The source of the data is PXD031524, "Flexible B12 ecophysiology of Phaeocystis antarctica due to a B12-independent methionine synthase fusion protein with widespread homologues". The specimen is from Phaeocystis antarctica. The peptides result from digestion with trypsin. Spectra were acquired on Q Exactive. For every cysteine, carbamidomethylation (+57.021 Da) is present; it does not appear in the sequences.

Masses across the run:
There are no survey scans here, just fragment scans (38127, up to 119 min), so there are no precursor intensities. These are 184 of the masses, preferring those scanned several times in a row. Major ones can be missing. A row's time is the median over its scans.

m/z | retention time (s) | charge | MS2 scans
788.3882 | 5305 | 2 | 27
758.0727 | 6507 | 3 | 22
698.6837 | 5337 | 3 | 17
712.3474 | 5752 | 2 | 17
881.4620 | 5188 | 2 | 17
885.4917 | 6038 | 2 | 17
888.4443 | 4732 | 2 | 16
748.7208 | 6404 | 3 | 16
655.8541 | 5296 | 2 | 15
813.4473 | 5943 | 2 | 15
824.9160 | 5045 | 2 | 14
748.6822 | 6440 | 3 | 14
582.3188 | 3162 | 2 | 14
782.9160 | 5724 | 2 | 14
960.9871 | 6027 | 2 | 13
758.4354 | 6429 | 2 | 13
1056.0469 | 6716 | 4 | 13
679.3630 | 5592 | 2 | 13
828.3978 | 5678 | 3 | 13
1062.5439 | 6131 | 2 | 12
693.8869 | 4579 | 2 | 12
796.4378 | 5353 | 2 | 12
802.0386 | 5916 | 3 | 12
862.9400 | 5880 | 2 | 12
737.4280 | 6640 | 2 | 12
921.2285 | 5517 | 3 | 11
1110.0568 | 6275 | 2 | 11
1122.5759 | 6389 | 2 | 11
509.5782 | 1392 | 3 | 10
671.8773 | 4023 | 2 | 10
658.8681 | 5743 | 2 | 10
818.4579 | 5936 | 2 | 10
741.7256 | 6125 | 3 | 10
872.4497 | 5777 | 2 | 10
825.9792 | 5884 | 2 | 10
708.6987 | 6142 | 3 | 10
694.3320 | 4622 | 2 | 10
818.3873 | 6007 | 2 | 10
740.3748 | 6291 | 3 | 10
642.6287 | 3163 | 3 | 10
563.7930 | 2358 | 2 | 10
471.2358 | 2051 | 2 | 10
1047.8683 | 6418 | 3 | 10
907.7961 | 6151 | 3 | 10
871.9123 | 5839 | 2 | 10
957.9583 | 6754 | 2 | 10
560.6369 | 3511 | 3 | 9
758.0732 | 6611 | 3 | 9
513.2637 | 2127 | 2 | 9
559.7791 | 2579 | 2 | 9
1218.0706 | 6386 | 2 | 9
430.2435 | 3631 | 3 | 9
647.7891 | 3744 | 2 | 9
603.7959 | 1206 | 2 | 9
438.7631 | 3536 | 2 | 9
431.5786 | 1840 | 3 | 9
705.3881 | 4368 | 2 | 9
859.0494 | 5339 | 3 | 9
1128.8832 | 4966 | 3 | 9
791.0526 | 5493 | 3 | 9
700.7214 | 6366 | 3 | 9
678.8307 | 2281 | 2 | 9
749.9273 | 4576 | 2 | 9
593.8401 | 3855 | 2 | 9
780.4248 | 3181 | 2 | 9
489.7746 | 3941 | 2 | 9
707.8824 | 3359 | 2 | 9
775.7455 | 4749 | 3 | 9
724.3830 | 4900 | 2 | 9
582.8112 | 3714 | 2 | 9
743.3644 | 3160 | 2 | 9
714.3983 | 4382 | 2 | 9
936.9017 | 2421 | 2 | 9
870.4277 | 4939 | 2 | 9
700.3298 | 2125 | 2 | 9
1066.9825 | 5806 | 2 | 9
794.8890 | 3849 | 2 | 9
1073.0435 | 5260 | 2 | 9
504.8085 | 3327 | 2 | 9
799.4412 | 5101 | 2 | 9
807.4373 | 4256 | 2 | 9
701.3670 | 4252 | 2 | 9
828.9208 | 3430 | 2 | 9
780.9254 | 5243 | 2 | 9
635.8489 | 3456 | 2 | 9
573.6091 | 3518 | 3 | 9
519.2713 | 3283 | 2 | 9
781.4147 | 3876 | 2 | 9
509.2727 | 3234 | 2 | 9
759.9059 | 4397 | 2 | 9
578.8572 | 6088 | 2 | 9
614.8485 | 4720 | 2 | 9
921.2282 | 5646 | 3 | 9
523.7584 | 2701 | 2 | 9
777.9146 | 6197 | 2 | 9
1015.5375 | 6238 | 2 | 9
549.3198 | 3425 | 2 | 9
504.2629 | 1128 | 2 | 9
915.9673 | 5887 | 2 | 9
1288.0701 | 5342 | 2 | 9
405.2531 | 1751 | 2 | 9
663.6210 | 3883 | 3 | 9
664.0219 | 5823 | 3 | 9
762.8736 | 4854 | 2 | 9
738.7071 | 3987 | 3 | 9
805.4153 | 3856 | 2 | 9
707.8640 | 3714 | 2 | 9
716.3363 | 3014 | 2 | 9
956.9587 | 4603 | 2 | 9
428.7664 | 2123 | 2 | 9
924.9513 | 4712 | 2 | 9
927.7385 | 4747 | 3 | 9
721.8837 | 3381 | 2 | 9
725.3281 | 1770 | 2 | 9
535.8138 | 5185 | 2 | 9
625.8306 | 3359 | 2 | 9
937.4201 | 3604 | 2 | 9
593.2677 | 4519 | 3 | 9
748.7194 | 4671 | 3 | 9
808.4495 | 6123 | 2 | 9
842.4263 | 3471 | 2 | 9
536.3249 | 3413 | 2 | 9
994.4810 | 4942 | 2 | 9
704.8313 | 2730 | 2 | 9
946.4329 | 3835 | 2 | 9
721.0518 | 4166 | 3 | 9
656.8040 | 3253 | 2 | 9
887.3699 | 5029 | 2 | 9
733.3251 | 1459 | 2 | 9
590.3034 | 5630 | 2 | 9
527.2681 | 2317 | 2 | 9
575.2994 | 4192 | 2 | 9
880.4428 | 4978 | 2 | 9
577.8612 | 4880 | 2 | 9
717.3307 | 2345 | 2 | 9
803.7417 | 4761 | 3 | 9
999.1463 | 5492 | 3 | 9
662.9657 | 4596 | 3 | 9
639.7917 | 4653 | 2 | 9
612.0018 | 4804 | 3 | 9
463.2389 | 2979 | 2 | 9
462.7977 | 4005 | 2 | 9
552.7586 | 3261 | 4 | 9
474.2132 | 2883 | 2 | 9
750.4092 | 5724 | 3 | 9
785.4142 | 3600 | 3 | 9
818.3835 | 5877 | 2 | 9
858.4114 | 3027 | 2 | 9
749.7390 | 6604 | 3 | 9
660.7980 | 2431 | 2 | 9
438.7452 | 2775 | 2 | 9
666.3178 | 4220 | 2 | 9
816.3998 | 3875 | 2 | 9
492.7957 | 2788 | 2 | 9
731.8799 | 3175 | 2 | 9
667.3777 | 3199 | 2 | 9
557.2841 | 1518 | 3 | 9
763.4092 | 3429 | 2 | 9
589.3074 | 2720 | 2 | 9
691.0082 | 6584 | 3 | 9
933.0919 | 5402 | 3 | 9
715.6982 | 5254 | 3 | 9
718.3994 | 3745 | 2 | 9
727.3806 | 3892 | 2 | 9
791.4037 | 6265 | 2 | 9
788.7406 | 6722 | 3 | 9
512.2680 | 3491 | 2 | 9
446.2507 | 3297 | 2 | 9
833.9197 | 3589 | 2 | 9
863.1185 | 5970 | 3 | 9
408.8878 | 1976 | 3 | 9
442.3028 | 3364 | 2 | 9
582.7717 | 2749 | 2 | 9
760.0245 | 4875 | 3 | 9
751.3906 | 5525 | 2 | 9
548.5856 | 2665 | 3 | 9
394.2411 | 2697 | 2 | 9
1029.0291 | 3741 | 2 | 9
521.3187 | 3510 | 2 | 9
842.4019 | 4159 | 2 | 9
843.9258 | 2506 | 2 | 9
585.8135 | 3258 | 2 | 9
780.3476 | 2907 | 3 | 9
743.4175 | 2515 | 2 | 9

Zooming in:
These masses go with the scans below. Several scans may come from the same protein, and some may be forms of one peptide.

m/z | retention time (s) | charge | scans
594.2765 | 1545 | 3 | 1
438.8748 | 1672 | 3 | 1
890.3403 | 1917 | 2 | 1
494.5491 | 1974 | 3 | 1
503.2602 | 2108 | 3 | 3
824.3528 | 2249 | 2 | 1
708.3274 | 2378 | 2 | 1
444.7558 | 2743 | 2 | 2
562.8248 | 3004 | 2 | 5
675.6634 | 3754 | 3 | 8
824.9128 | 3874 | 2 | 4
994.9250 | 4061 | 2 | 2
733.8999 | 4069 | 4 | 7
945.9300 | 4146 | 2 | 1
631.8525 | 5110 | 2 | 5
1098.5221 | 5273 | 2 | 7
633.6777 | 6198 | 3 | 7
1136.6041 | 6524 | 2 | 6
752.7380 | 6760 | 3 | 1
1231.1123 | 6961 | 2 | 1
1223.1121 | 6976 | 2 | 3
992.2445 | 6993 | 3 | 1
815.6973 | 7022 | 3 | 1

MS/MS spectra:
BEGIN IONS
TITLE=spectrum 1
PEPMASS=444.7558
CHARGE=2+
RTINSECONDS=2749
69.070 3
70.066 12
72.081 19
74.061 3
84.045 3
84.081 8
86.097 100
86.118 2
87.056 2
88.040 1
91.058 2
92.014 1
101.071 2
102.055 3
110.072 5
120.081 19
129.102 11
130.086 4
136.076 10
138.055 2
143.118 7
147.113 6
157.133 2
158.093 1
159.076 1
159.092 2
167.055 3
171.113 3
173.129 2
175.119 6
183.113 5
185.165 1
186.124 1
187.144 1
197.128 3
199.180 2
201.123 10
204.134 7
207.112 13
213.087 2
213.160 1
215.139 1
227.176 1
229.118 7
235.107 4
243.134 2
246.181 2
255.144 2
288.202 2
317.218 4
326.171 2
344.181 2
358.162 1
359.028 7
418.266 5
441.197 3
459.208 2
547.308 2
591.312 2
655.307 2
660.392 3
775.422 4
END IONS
Suggested sequence: IDIETLGK (confident)
Source protein: Chaperonin GroEL (groEL, G9FI54)
Ion assignments: imm L/I = 86.097, y1-H2O = 129.102, a2 = 201.123, imm K-NH3 = 84.081, b2 = 229.118, internal LG-CO = 143.118, y2 = 204.134, y1 = 147.113, y4 = 418.266, y7 = 775.422, y3 = 317.218, y1-NH3 = 130.086, y6 = 660.392, imm E-H2O = 84.045, internal TL-H2O = 197.128, internal LG = 171.113, imm E = 102.055, imm T = 74.061, y5 = 547.308, internal IET-H2O = 326.171, internal IE = 243.134, internal DIET = 459.208, internal IET = 344.181, internal TL-CO = 187.144, y2-H2O = 186.124, internal DIE = 358.162, imm D = 88.040, internal TL = 215.139

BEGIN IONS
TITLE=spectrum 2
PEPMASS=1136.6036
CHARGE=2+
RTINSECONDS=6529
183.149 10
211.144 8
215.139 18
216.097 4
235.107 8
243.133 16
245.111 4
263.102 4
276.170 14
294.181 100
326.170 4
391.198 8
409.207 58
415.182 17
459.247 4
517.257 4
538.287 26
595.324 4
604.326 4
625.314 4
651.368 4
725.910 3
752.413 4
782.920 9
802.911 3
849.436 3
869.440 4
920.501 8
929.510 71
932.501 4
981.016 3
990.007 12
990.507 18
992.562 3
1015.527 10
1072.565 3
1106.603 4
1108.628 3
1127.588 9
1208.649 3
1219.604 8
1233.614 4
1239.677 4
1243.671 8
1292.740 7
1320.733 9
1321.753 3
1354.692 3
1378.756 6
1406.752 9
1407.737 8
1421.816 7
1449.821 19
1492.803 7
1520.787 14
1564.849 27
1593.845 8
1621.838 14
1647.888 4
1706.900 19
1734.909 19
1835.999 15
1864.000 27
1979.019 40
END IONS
Suggested sequence: LEGDPLM(ox)IK(me3)GFYNTLLDFK (unlikely)
Source protein: Ribulose bisphosphate carboxylase large chain (rbcL, G9FID8), if the peptide is right
Ion assignments: y2 = 294.181, y15++ = 929.510, y3 = 409.207, b17 = 1979.019, b16 = 1864.000, b17++ isotope = 990.507, a2 = 215.139, b4 = 415.182, b2 = 243.133, a16 = 1835.999, y2-H2O = 276.170, b17++ = 990.007, y17++ = 1015.527, internal PL-CO = 183.149, prec-H2O++ = 1127.588, y15-H2O++ = 920.501, internal PL = 211.144, y3-H2O = 391.198, internal DF-CO = 235.107, internal NT = 216.097, internal DPL = 326.170, b16++ = 932.501, y13 = 1647.888, b6 = 625.314, internal DF = 263.102, b17-H2O++ = 981.016

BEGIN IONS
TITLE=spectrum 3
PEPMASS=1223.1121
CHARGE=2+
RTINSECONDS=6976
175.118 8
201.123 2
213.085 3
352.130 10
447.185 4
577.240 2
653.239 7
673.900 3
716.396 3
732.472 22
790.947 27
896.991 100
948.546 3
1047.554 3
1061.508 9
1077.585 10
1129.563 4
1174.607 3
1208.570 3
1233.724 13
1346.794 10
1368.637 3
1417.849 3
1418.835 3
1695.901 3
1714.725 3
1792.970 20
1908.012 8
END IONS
Suggested sequence: MGYWDPDYAIK(me2)ETDILALFR (probable)
Source protein: Ribulose bisphosphate carboxylase large chain (rbcL, G9FID8)
Ion assignments: y15++ = 896.991, y13++ = 790.947, y6 = 732.472, y15 = 1792.970, y10 = 1233.724, y11 = 1346.794, b3 = 352.130, y9 = 1077.585, y1 = 175.118, y16 = 1908.012, b5 = 653.239, internal PDYA = 447.185, internal PDYAIK(me2) = 716.396, internal DP = 213.085, y8 = 948.546, y12 = 1417.849, y17++ = 1047.554, b11 = 1368.637, y14 = 1695.901, y11++ = 673.900

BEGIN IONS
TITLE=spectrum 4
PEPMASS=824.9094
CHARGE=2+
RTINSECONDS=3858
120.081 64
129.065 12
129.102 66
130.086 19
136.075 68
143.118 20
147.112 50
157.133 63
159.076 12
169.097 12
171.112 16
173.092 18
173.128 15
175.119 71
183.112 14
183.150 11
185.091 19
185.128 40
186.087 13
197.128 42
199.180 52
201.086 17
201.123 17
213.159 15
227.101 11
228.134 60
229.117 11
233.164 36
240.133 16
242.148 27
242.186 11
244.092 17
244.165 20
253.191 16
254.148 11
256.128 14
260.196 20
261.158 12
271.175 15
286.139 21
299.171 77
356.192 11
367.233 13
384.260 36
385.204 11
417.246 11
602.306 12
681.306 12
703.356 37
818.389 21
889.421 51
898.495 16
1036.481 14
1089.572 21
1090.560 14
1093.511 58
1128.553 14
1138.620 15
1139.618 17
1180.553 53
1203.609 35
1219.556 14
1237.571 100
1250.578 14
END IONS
Suggested sequence: ALGGLGSGFADNEAELK (confident)
Source protein: ATP-grasp domain-containing protein (PANT1444_LOCUS1852, A0A7S0H792)
Ion assignments: y12 = 1237.571, b4 = 299.171, y1-H2O = 129.102, imm F = 120.081, a2 = 157.133, internal LGG = 228.134, y10 = 1093.511, y11 = 1180.553, y8 = 889.421, y1 = 147.112, b2 = 185.128, y6 = 703.356, b3 = 242.148, y7 = 818.389, y2 = 260.196, internal LG-CO = 143.118, y1-NH3 = 130.086, internal EA-CO = 173.092, internal EA = 201.086, internal NE = 244.092, internal LG = 171.112, a4 = 271.175, y12-H2O = 1219.556, y9 = 1036.481, y2-H2O = 242.186

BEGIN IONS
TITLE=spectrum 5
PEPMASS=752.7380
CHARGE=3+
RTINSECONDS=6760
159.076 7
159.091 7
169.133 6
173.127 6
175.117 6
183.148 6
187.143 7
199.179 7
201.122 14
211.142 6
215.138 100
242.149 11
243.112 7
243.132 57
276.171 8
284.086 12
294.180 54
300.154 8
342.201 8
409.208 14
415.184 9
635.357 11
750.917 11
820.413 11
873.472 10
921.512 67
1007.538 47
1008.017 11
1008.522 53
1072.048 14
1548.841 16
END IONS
Suggested sequence: LEGDPLMIK(me3)GFYNTLLDFK (unlikely)
Source protein: Ribulose bisphosphate carboxylase large chain (rbcL, G9FID8), if the peptide is right
Ion assignments: a2 = 215.138, y15++ = 921.512, b2 = 243.132, y2 = 294.180, y17++ = 1007.538, y3 = 409.208, y18++ = 1072.048, y12++ = 750.917, b4 = 415.184, internal LLD = 342.201, y2-H2O = 276.171, b3 = 300.154, internal PL = 211.142, internal PL-CO = 183.148

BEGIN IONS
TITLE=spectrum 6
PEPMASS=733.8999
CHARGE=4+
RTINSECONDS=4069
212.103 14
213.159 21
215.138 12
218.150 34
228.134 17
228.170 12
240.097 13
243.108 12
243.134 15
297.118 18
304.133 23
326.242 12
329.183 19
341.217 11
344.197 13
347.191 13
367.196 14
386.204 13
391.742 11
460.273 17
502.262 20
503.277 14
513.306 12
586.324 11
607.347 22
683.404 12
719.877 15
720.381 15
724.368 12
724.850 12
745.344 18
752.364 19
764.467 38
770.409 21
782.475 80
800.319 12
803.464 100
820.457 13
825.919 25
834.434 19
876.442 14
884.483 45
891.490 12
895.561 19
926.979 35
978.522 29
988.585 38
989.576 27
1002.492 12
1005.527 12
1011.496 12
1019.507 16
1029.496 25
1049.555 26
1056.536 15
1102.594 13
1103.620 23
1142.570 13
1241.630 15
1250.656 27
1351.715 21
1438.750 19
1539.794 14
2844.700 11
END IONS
Suggested sequence: VAVKPVSTIGQGQQTSTFDGKPVFLEAK (confident)
Source protein: Chorismate synthase (PANT1444_LOCUS21661, A0A7S0NGB0)
Ion assignments: y7 = 803.464, b8 = 782.475, b8-H2O = 764.467, y9 = 988.585, y17++ = 926.979, y2 = 218.150, y11 = 1250.656, y15-NH3++ = 825.919, y10 = 1103.620, y5 = 607.347, y12 = 1351.715, y14++ = 770.409, y15++ = 834.434, y13 = 1438.750, b9 = 895.561, y3-H2O = 329.183, y4 = 460.273, y19++ = 1019.507, y13++ isotope = 720.381, y13++ = 719.877, internal LE = 243.134, y14 = 1539.794, internal PVF = 344.197, y3 = 347.191, internal TI = 215.138, internal GQG = 243.108, internal VK = 228.170, internal PVFLE = 586.324, b8++ = 391.742, b7++ = 341.217

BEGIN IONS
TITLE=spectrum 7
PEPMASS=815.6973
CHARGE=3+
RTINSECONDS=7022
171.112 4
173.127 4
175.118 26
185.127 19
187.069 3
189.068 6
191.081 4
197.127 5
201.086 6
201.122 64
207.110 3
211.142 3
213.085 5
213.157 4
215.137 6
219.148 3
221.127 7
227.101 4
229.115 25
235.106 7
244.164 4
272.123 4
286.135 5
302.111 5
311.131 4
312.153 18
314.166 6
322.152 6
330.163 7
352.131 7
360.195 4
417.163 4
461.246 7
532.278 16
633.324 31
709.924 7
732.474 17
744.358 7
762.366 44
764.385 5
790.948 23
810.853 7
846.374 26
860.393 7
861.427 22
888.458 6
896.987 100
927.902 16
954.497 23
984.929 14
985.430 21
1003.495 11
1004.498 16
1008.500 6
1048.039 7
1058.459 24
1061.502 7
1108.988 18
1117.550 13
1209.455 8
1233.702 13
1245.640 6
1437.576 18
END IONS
Suggested sequence: DITFNYASTDTADFVETATANR with a sodium ion in place of a proton (+21.982 Da) (unlocalised) (probable)
Source protein: Ribulose bisphosphate carboxylase large chain (rbcL, G9FID8)
Ion assignments: a2 = 201.122, y7 = 762.366, y6 = 633.324, y16++ = 846.374, y1 = 175.118, b2 = 229.115, y19++ = 1058.459, y8 = 861.427, y18++ isotope = 985.430, y20++ = 1108.988, b13 = 1437.576, b3-H2O = 312.153, y5 = 532.278, y17++ = 927.902, y18++ = 984.929, y4 = 461.246, y15++ = 810.853, internal YA = 235.106, y7-H2O = 744.358, b3 = 330.163, internal IT = 215.137, y9 = 1008.500, internal IT-H2O = 197.127, y3 = 360.195, internal YA-CO = 207.110, internal AD = 187.069

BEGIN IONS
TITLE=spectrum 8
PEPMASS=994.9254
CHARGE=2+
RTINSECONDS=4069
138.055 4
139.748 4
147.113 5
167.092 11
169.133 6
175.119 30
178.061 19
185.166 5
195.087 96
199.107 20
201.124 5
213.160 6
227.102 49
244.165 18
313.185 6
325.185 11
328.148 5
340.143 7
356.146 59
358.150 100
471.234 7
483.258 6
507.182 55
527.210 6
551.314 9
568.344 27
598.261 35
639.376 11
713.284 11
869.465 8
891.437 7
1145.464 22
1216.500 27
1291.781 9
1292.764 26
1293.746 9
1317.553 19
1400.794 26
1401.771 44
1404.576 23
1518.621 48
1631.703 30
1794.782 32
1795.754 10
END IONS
Suggested sequence: GHYLNSTAATMEDMYER (confident)
Source protein: Ribulose bisphosphate carboxylase large chain (rbcL, G9FID8)
Ion assignments: b3 = 358.150, b2 = 195.087, y13 = 1518.621, y4 = 598.261, y15 = 1794.782, y1 = 175.119, y14 = 1631.703, y10 = 1216.500, y12 = 1404.576, y9 = 1145.464, y11 = 1317.553, y5 = 713.284, a2 = 167.092, b4 = 471.234, b3-H2O = 340.143

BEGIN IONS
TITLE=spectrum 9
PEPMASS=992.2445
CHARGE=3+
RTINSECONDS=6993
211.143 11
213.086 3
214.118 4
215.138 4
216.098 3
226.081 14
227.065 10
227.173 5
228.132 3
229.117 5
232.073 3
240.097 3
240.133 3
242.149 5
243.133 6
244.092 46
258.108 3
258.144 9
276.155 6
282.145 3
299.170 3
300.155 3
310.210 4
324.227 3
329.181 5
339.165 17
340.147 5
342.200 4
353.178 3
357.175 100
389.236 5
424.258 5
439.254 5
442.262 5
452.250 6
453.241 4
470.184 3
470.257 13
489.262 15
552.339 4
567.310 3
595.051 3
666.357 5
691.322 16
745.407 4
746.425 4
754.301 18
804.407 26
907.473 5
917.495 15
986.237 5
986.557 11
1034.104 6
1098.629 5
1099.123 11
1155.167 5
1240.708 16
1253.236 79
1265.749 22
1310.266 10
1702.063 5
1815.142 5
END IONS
Suggested sequence: QDLLPVLELVTK(me3)TNQPLLIISDNVEK (likely)
Source protein: Chaperonin GroEL (groEL, G9FI54), if the peptide is right
Ion assignments: b3 = 357.175, y22++ = 1253.236, b2 = 244.092, y7 = 804.407, b3-H2O = 339.165, y11 = 1240.708, y6 = 691.322, y8 = 917.495, y4 = 489.262, b2-H2O = 226.081, b4 = 470.257, y19++ isotope = 1099.123, internal LP = 211.143, prec-NH3+++ = 986.557, b2-NH3 = 227.065, y2-H2O = 258.144, y18++ = 1034.104, b4-H2O = 452.250, y2 = 276.155, internal LE = 243.133, a3 = 329.181, internal DL = 229.117, internal DLLP = 439.254, a4 = 442.262, internal LL = 227.173, prec-H2O+++ = 986.237, y20++ = 1155.167, y19++ = 1098.629, b3-NH3 = 340.147, internal LPV = 310.210, internal PVLEL = 552.339, internal NQPL = 453.241, internal LE-CO = 215.138, internal NV = 214.118, internal DLL = 342.200, internal LLP = 324.227, b5 = 567.310, a2 = 216.098

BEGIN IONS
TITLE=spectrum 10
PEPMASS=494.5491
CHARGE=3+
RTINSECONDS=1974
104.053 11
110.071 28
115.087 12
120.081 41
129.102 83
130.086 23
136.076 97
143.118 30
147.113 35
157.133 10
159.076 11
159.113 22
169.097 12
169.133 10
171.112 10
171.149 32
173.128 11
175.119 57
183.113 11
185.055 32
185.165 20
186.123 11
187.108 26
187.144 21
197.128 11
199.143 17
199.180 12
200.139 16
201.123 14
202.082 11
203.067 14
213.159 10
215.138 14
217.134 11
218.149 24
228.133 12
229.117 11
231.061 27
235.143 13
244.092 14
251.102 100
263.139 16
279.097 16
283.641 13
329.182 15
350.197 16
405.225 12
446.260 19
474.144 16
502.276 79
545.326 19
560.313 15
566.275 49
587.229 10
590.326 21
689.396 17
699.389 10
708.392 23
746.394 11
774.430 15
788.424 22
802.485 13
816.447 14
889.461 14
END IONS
Suggested sequence: DDENINSQPFM(ox)R (probable)
Source protein: Ribulose bisphosphate carboxylase large chain (rbcL, G9FID8)
Ion assignments: y4-CH4SO = 502.276, y1 = 175.119, y4 = 566.275, imm F = 120.081, b2 = 231.061, b4 = 474.144, a2 = 203.067, y4++ = 283.641, y3-CH4SO = 405.225, imm M = 104.053, b5 = 587.229

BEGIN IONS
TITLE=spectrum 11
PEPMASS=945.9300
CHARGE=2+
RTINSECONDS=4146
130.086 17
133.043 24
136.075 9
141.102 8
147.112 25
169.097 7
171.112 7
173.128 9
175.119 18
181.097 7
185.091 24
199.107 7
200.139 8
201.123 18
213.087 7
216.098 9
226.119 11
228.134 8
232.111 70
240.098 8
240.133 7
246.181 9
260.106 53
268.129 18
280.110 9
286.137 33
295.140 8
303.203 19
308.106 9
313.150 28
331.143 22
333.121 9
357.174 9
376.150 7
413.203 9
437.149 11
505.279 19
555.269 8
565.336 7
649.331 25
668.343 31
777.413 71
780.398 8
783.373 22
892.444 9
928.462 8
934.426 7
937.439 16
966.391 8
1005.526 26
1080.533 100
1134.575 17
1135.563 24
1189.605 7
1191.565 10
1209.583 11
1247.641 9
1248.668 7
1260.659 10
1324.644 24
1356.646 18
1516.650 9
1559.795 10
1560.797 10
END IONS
Suggested sequence: TTTACFEPSLDYCVVK (confident)
Source protein: ATP-grasp domain-containing protein (PANT1444_LOCUS1852, A0A7S0H792)
Ion assignments: y9 = 1080.533, b3-H2O = 286.137, y5 = 668.343, y1 = 147.112, b2-H2O = 185.091, imm C(cam) = 133.043, y6 = 783.373, y4 = 505.279, y11 = 1356.646, y1-NH3 = 130.086, internal CFE = 437.149, y10 = 1209.583, y10-H2O = 1191.565, internal TAC = 333.121, y2 = 246.181, imm Y = 136.075, internal PSLD = 413.203, b4-H2O = 357.174

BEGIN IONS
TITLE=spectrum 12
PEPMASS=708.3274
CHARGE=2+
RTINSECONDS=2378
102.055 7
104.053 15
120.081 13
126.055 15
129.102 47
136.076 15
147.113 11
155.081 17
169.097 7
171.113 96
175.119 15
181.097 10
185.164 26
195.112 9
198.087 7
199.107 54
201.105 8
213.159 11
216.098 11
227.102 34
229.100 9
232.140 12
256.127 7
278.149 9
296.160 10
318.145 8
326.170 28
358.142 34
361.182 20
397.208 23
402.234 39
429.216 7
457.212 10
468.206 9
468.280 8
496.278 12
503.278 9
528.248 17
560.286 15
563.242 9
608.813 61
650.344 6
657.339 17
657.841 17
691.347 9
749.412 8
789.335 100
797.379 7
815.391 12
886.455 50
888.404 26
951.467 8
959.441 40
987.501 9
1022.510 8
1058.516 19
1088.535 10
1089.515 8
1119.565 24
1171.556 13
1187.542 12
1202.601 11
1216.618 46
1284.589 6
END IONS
Suggested sequence: MPEVAVPESDEGR (confident)
Source protein: Chorismate synthase (PANT1444_LOCUS21661, A0A7S0NGB0)
Ion assignments: y7 = 789.335, y9 = 959.441, b3 = 358.142, internal PEV = 326.170, y8 = 888.404, internal PEVA = 397.208, y3 = 361.182, y10 = 1058.516, b5 = 528.248, imm M = 104.053, y1 = 175.119, y2 = 232.140, y11 = 1187.542, internal PEVAV = 496.278, b4 = 457.212, b2 = 229.100, y5 = 563.242, a2 = 201.105, imm E = 102.055, a4 = 429.216

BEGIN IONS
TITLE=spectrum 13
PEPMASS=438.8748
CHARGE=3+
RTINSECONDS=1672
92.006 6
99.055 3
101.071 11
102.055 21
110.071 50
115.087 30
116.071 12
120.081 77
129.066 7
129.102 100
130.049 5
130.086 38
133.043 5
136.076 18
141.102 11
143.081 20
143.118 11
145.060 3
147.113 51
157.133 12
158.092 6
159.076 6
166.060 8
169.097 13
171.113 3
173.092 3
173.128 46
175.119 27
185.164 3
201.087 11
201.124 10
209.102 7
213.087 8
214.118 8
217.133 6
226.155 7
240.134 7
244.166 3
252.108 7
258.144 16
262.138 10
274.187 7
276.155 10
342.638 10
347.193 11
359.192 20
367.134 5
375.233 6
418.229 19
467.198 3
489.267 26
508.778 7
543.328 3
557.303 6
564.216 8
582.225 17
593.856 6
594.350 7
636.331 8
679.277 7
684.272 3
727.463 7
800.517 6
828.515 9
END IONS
Suggested sequence: GSAHNDPFAAAEK (confident)
Source protein: Chorismate synthase (PANT1444_LOCUS21661, A0A7S0NGB0)
Ion assignments: y1-H2O = 129.102, imm F = 120.081, y1 = 147.113, imm H = 110.071, y1-NH3 = 130.086, y5 = 489.267, imm E = 102.055, y4 = 418.229, b6 = 582.225, y2-H2O = 258.144, y3 = 347.193, y2 = 276.155, internal AAA = 214.118, b6-H2O = 564.216, y6 = 636.331, b7 = 679.277, internal HND = 367.134, b5 = 467.198, b2 = 145.060

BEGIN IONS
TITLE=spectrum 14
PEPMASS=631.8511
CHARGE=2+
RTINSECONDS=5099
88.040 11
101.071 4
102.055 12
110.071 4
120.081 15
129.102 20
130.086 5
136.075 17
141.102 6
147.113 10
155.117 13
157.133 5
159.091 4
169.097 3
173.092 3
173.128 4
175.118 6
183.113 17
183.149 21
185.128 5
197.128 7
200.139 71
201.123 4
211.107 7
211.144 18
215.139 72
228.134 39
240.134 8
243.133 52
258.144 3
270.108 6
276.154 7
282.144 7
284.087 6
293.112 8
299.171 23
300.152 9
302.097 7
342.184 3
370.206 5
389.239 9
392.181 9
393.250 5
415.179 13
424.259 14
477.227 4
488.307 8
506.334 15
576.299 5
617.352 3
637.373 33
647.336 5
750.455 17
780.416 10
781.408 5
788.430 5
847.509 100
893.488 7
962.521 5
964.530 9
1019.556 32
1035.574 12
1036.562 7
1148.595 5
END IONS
Suggested sequence: NLAAIYEVIEK (confident)
Source protein: Ribosomal protein (PANT1444_LOCUS6921, A0A7S0EE90)
Ion assignments: a2 = 200.139, b2 = 228.134, b3 = 299.171, y1-H2O = 129.102, imm Y = 136.075, imm E = 102.055, y9 = 1035.574, y1 = 147.113, y6 = 780.416, y8 = 964.530, y3 = 389.239, internal YEV = 392.181, y4 = 488.307, b2-NH3 = 211.107, y2 = 276.154, b3-NH3 = 282.144, y7 = 893.488, y1-NH3 = 130.086, b4 = 370.206, y2-H2O = 258.144, y5 = 617.352

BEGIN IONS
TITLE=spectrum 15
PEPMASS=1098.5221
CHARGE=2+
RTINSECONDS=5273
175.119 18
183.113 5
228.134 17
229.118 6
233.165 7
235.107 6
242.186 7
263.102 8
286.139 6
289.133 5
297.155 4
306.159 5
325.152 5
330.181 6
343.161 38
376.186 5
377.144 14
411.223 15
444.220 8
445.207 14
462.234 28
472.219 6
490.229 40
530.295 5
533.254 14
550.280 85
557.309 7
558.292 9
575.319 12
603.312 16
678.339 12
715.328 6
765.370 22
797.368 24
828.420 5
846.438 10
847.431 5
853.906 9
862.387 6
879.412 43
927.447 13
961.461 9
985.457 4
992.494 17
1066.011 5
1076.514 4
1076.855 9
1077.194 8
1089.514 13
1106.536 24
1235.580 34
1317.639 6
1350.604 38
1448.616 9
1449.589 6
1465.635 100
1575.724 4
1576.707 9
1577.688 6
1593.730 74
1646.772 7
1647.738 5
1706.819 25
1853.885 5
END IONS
Suggested sequence: GGLDFLKDDENINSQPFMR (confident)
Source protein: Ribulose bisphosphate carboxylase large chain (rbcL, G9FID8)
Ion assignments: y12 = 1465.635, y4 = 550.280, y13 = 1593.730, y7 = 879.412, b5 = 490.229, y11 = 1350.604, b4 = 343.161, y10 = 1235.580, a5 = 462.234, y14 = 1706.819, y9 = 1106.536, y13++ = 797.368, y6 = 765.370, y1 = 175.119, y8 = 992.494, b3 = 228.134, b6 = 603.312, y4-NH3 = 533.254, prec-H2O++ = 1089.514, y15++ = 927.447, a6 = 575.319, y5 = 678.339, b8 = 846.438, y14++ = 853.906, b9 = 961.461, y12-NH3 = 1448.616, y13-NH3 = 1576.707, internal DF = 263.102, b15 = 1646.772, internal LK = 242.186, internal DF-CO = 235.107, b5-H2O = 472.219, internal LD = 229.118, b12 = 1317.639, internal GLD = 286.139, y7-NH3 = 862.387, internal LDF = 376.186, y2 = 306.159, b8-H2O = 828.420, b4-H2O = 325.152, y15 = 1853.885, y2-NH3 = 289.133, y13-H2O = 1575.724

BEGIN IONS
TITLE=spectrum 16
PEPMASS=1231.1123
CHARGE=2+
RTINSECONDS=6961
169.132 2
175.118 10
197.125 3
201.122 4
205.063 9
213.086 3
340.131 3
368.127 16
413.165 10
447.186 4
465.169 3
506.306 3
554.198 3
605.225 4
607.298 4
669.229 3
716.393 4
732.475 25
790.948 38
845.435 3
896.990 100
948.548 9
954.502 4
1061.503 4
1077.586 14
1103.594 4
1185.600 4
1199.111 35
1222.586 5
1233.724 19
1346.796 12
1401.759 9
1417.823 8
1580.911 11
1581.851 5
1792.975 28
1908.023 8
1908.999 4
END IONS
Against scan 3, the neutral mass is about 16.00 Da heavier. Recurring here: that scan's y9, y10, y11, y12, y13++, y15, y15++ and y16. Shifted by that mass: that scan's b3 to 368.127, b5 to 669.229.
Suggested sequence: M(ox)GYWDPDYAIK(me2)ETDILALFR (probable)
Source protein: Ribulose bisphosphate carboxylase large chain (rbcL, G9FID8)
Ion assignments: y15++ = 896.990, y13++ = 790.948, y15 = 1792.975, y6 = 732.475, y10 = 1233.724, b3 = 368.127, y9 = 1077.586, y11 = 1346.796, y13 = 1580.911, y1 = 175.118, b2 = 205.063, y8 = 948.548, y12 = 1417.823, y16 = 1908.023, prec-NH3++ = 1222.586, internal PDYAIK(me2) = 716.393, y16++ = 954.502, b18-H2O++ = 1061.503, internal PDYA = 447.186, internal DP = 213.086, b5 = 669.229, a3 = 340.131, y4 = 506.306, b4 = 554.198

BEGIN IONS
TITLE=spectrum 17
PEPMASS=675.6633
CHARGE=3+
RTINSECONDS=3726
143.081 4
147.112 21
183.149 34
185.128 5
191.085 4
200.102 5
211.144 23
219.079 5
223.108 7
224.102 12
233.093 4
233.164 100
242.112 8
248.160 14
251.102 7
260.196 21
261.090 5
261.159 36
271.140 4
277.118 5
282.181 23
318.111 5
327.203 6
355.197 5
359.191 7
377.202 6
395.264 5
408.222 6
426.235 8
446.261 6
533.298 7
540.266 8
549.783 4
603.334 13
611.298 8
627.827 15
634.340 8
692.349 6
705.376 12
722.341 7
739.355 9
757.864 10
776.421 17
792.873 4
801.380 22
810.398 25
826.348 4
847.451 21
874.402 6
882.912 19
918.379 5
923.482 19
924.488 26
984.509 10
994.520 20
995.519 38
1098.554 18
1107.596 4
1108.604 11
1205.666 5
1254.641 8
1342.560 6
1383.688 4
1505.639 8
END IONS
Suggested sequence: FLYSMEGVNHAAATSGEIK (confident)
Source protein: Ribulose bisphosphate carboxylase large chain (rbcL, G9FID8)
Ion assignments: a2 = 233.164, b2 = 261.159, y16++ = 801.380, y1 = 147.112, y2 = 260.196, y9 = 847.451, y17++ = 882.912, y11 = 1098.554, y8 = 776.421, y13++ = 627.827, y7 = 705.376, y15++ = 757.864, y10 = 984.509, y13 = 1254.641, y6 = 634.340, internal YS = 251.102, internal YS-CO = 223.108, y5 = 533.298, y14++ = 692.349, y4 = 446.261, internal ME = 261.090, internal SM = 219.079, internal MEG = 318.111, y11++ = 549.783, internal GVN = 271.140, internal AA = 143.081, y16-NH3++ = 792.873, internal SM-CO = 191.085, y14 = 1383.688, internal ME-CO = 233.093

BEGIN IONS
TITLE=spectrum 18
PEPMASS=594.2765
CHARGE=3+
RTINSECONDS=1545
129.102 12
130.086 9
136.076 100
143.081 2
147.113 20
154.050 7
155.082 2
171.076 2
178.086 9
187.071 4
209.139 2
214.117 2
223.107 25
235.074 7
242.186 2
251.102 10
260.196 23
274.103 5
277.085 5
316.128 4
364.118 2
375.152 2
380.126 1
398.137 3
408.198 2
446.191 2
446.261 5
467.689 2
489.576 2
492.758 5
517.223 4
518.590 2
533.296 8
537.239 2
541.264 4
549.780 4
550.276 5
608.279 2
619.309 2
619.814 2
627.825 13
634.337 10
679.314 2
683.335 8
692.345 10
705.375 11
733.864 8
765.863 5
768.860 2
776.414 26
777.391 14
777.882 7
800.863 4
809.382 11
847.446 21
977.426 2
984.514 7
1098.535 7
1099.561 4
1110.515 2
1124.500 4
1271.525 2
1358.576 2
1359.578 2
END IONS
Compared with scan 17, this peptide measures about 244.16 Da lighter. Recurring here: scan 17's y6, y7, y8, y9, y10, y11++, y13++ and y14++.
Suggested sequence: YSM(ox)EGVNHAAATSGEIK (confident)
Source protein: Ribulose bisphosphate carboxylase large chain (rbcL, G9FID8)
Ion assignments: imm Y = 136.076, y8 = 776.414, a2 = 223.107, y2 = 260.196, y9 = 847.446, y1 = 147.113, y13++ = 627.825, y1-H2O = 129.102, y7 = 705.375, y16++ = 809.382, b2 = 251.102, y14++ = 692.345, y6 = 634.337, y1-NH3 = 130.086, y5 = 533.296, y15-CH4SO++ = 733.864, y14-H2O++ = 683.335, y10 = 984.514, internal SM(ox) = 235.074, y15++ = 765.863, y4 = 446.261, internal M(ox)E = 277.085, y10++ = 492.758, internal SGE = 274.103, internal EG = 187.071, y11-NH3++ = 541.264, y11++ = 549.780, y16-NH3++ = 800.863, b3 = 398.137, internal AA = 143.081, internal SM(ox)E = 364.118, y13-NH3++ isotope = 619.814, internal GVNH = 408.198, internal TSGE = 375.152, y2-H2O = 242.186, y13-NH3++ = 619.309, b8++ = 467.689, internal VN = 214.117, b3-H2O = 380.126

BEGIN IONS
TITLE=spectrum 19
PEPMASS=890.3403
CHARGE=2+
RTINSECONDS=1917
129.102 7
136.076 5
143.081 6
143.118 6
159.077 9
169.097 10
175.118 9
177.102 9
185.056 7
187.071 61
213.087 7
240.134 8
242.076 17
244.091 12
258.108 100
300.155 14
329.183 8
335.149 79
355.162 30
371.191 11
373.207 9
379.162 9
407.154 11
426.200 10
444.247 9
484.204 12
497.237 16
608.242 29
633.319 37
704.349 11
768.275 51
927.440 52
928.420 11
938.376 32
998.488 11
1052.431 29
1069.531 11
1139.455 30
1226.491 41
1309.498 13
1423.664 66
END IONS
Suggested sequence: DSGFM(ox)SSNGLCTGDCR (confident)
Source protein: Uncharacterized protein (PANT1444_LOCUS11136, A0A7S0HM44)
Ion assignments: y2 = 335.149, y6 = 768.275, y11 = 1226.491, y8 = 938.376, y10 = 1139.455, y9 = 1052.431, y5 = 608.242, b3-H2O = 242.076, b4 = 407.154, a4 = 379.162, y1 = 175.118, b2-H2O = 185.056

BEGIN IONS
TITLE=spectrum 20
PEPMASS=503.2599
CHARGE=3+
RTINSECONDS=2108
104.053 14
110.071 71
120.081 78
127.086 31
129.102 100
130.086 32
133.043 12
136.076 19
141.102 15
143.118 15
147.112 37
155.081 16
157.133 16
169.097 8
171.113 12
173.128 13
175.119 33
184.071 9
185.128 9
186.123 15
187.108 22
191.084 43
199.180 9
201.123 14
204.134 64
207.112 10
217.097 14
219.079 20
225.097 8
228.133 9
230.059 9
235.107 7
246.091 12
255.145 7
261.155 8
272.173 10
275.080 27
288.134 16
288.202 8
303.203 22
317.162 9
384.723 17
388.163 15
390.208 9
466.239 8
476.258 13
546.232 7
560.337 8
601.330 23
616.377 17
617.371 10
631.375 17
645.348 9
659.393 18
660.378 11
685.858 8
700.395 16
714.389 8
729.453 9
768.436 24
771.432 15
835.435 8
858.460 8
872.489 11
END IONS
Suggested sequence: M(ox)AGVDHIHAGTVVGK (confident)
Source protein: Ribulose bisphosphate carboxylase large chain (rbcL, G9FID8)
Ion assignments: y1-H2O = 129.102, imm H = 110.071, y2 = 204.134, a2 = 191.084, y1 = 147.112, y1-NH3 = 130.086, y8 = 768.436, y3 = 303.203, y2-NH3 = 187.108, b2 = 219.079, y8++ = 384.723, y7 = 631.375, b2-CH4SO = 155.081, y2-H2O = 186.123, imm M = 104.053, y13++ = 645.348, internal AGV = 228.133, y6 = 560.337

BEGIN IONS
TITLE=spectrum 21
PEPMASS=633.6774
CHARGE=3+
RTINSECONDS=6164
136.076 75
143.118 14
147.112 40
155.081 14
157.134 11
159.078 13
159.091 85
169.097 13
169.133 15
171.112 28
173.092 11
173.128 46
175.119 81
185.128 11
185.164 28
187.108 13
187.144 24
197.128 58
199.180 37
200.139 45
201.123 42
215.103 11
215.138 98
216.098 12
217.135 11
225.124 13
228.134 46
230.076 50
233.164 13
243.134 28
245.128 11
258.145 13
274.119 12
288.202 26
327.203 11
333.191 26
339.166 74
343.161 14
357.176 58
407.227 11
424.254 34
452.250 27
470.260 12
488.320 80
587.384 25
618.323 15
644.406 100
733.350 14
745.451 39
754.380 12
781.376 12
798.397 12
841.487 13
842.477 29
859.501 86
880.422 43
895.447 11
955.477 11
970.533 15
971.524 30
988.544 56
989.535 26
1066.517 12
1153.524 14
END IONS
Suggested sequence: EINLVDNLENTGVSLIR (confident)
Source protein: Chaperonin GroEL (groEL, G9FI54)
Ion assignments: y6 = 644.406, a2 = 215.138, y8 = 859.501, y1 = 175.119, y4 = 488.320, b3-H2O = 339.166, b3 = 357.176, y9 = 988.544, internal DN = 230.076, internal IN = 228.134, internal SL-CO = 173.128, internal IN-CO = 200.139, internal SL = 201.123, y7 = 745.451, y9-NH3 = 971.524, y8-NH3 = 842.477, b2 = 243.134, b4-H2O = 452.250, y2 = 288.202, y5 = 587.384, y9-H2O = 970.533, internal DNL = 343.161, internal VS = 187.108, b2-H2O = 225.124, y8-H2O = 841.487, internal TGV = 258.145, internal VS-H2O = 169.097, internal TG = 159.078, b7-NH3 = 781.376, internal NT = 216.098, b4 = 470.260, b7 = 798.397, internal NLV = 327.203, internal VD = 215.103

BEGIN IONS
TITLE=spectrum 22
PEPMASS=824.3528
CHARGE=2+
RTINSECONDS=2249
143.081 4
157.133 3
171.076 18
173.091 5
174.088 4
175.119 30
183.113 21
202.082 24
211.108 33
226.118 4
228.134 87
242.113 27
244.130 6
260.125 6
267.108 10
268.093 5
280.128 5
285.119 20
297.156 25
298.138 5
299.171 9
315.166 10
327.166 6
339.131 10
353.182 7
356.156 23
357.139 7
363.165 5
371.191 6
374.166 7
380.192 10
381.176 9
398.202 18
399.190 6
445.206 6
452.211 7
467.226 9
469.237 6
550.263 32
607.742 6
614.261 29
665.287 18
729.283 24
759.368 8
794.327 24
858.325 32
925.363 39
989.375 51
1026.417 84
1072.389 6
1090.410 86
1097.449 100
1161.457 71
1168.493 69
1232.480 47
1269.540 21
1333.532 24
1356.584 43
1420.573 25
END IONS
Suggested sequence: LNSTAATMEDM(ox)YER (confident)
Source protein: Ribulose bisphosphate carboxylase large chain (rbcL, G9FID8)
Ion assignments: y9-CH4SO = 1097.449, b2 = 228.134, y8 = 1090.410, y8-CH4SO = 1026.417, y9 = 1161.457, y10-CH4SO = 1168.493, y7 = 989.375, y10 = 1232.480, b2-NH3 = 211.108, y6 = 858.325, y4-CH4SO = 550.263, y1 = 175.119, y4 = 614.261, internal STA-H2O = 242.113, y12 = 1420.573, b3-H2O = 297.156, y5 = 729.283, y6-CH4SO = 794.327, internal NS = 202.082, y11 = 1333.532, y11-CH4SO = 1269.540, y5-CH4SO = 665.287, b4-H2O = 398.202, b3 = 315.166, y3 = 467.226, internal NSTA = 374.166, internal TAA = 244.130, y8-H2O = 1072.389, b5-H2O = 469.237, internal STA = 260.125, b4-NH3 = 399.190, y10-H2O++ = 607.742, b3-NH3 = 298.138, internal TA = 173.091, internal AA = 143.081, internal TAA-H2O = 226.118, internal NS-CO = 174.088

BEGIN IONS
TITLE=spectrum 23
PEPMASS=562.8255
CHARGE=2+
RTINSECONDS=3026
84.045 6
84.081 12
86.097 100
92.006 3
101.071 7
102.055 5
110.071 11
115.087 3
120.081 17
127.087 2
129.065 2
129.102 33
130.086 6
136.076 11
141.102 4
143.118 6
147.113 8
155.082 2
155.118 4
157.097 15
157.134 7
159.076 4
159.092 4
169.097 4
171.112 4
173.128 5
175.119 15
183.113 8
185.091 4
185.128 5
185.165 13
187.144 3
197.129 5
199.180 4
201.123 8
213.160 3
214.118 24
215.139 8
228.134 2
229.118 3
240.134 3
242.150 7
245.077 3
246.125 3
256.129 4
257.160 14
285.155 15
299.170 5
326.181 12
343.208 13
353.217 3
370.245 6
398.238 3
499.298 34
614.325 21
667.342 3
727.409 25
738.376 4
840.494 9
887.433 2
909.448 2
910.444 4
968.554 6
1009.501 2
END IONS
Suggested sequence: GVGAIIDGVPAR (confident)
Source protein: Chorismate synthase (PANT1444_LOCUS21661, A0A7S0NGB0)
Ion assignments: imm L/I = 86.097, y5 = 499.298, a2 = 129.102, y7 = 727.409, b3 = 214.118, y6 = 614.325, b2 = 157.097, b4 = 285.155, y1 = 175.119, a4 = 257.160, y3 = 343.208, y3-NH3 = 326.181, y8 = 840.494, internal ID-CO = 201.123, internal GA-CO = 101.071, internal GAI = 242.150, internal AI-CO = 157.134, y10 = 968.554, a5 = 370.245, internal AI = 185.128, internal VP = 197.129, internal PA = 169.097, internal PA-CO = 141.102, b5 = 398.238, internal ID = 229.118, internal GA = 129.065, internal VGA = 228.134

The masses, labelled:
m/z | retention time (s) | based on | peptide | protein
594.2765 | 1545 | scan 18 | YSM(ox)EGVNHAAATSGEIK | rbcL
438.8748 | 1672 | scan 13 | GSAHNDPFAAAEK | Chorismate synthase (A0A7S0NGB0)
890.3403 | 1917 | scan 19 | DSGFM(ox)SSNGLCTGDCR | Uncharacterized protein (A0A7S0HM44)
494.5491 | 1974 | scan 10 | DDENINSQPFM(ox)R | rbcL
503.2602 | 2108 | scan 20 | M(ox)AGVDHIHAGTVVGK | rbcL
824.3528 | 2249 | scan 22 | LNSTAATMEDM(ox)YER | rbcL
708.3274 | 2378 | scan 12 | MPEVAVPESDEGR | Chorismate synthase (A0A7S0NGB0)
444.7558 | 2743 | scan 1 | IDIETLGK | groEL
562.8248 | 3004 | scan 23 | GVGAIIDGVPAR | Chorismate synthase (A0A7S0NGB0)
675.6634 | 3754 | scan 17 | FLYSMEGVNHAAATSGEIK | rbcL
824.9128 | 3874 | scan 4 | ALGGLGSGFADNEAELK | ATP-grasp domain-containing protein (A0A7S0H792)
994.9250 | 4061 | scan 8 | GHYLNSTAATMEDMYER | rbcL
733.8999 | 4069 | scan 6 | VAVKPVSTIGQGQQTSTFDGKPVFLEAK | Chorismate synthase (A0A7S0NGB0)
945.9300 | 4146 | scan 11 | TTTACFEPSLDYCVVK | ATP-grasp domain-containing protein (A0A7S0H792)
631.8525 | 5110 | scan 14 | NLAAIYEVIEK | Ribosomal protein (A0A7S0EE90)
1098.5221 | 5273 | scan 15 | GGLDFLKDDENINSQPFMR | rbcL
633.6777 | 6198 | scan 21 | EINLVDNLENTGVSLIR | groEL
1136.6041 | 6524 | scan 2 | LEGDPLM(ox)IK(me3)GFYNTLLDFK (only a guess) | rbcL, if the peptide is right
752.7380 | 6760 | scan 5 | LEGDPLMIK(me3)GFYNTLLDFK (only a guess) | rbcL, if the peptide is right
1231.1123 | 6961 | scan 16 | M(ox)GYWDPDYAIK(me2)ETDILALFR | rbcL
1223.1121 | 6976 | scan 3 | MGYWDPDYAIK(me2)ETDILALFR | rbcL
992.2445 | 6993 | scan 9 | QDLLPVLELVTK(me3)TNQPLLIISDNVEK (uncertain) | groEL, if the peptide is right
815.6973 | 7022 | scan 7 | DITFNYASTDTADFVETATANR, carrying a sodium ion in place of a proton (+21.982 Da) at an undetermined site | rbcL

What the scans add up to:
- Scans 1 and 21: 2 peptides of Chaperonin GroEL (groEL, G9FI54). These scans cover residues 59-75 and 313-320 of its 530 residues. Scan 9 may belong here too.
- Scans 3, 7, 8, 10, 15, 16, 17, 18, 20 and 22: 9 peptides of Ribulose bisphosphate carboxylase large chain (rbcL, G9FID8). These scans cover residues 26-45, 199-217, 222-257, 323-337 and 467-488 of its 488 residues. Scans 2 and 5 may belong here too.
- Scans 4 and 11: 2 peptides of ATP-grasp domain-containing protein (PANT1444_LOCUS1852, A0A7S0H792). These scans cover residues 2-18 and 168-183 of its 446 residues.
- Scans 6, 12, 13 and 23: 4 peptides of Chorismate synthase (PANT1444_LOCUS21661, A0A7S0NGB0). These scans cover residues 20-31, 163-175, 353-365 and 395-422 of its 495 residues.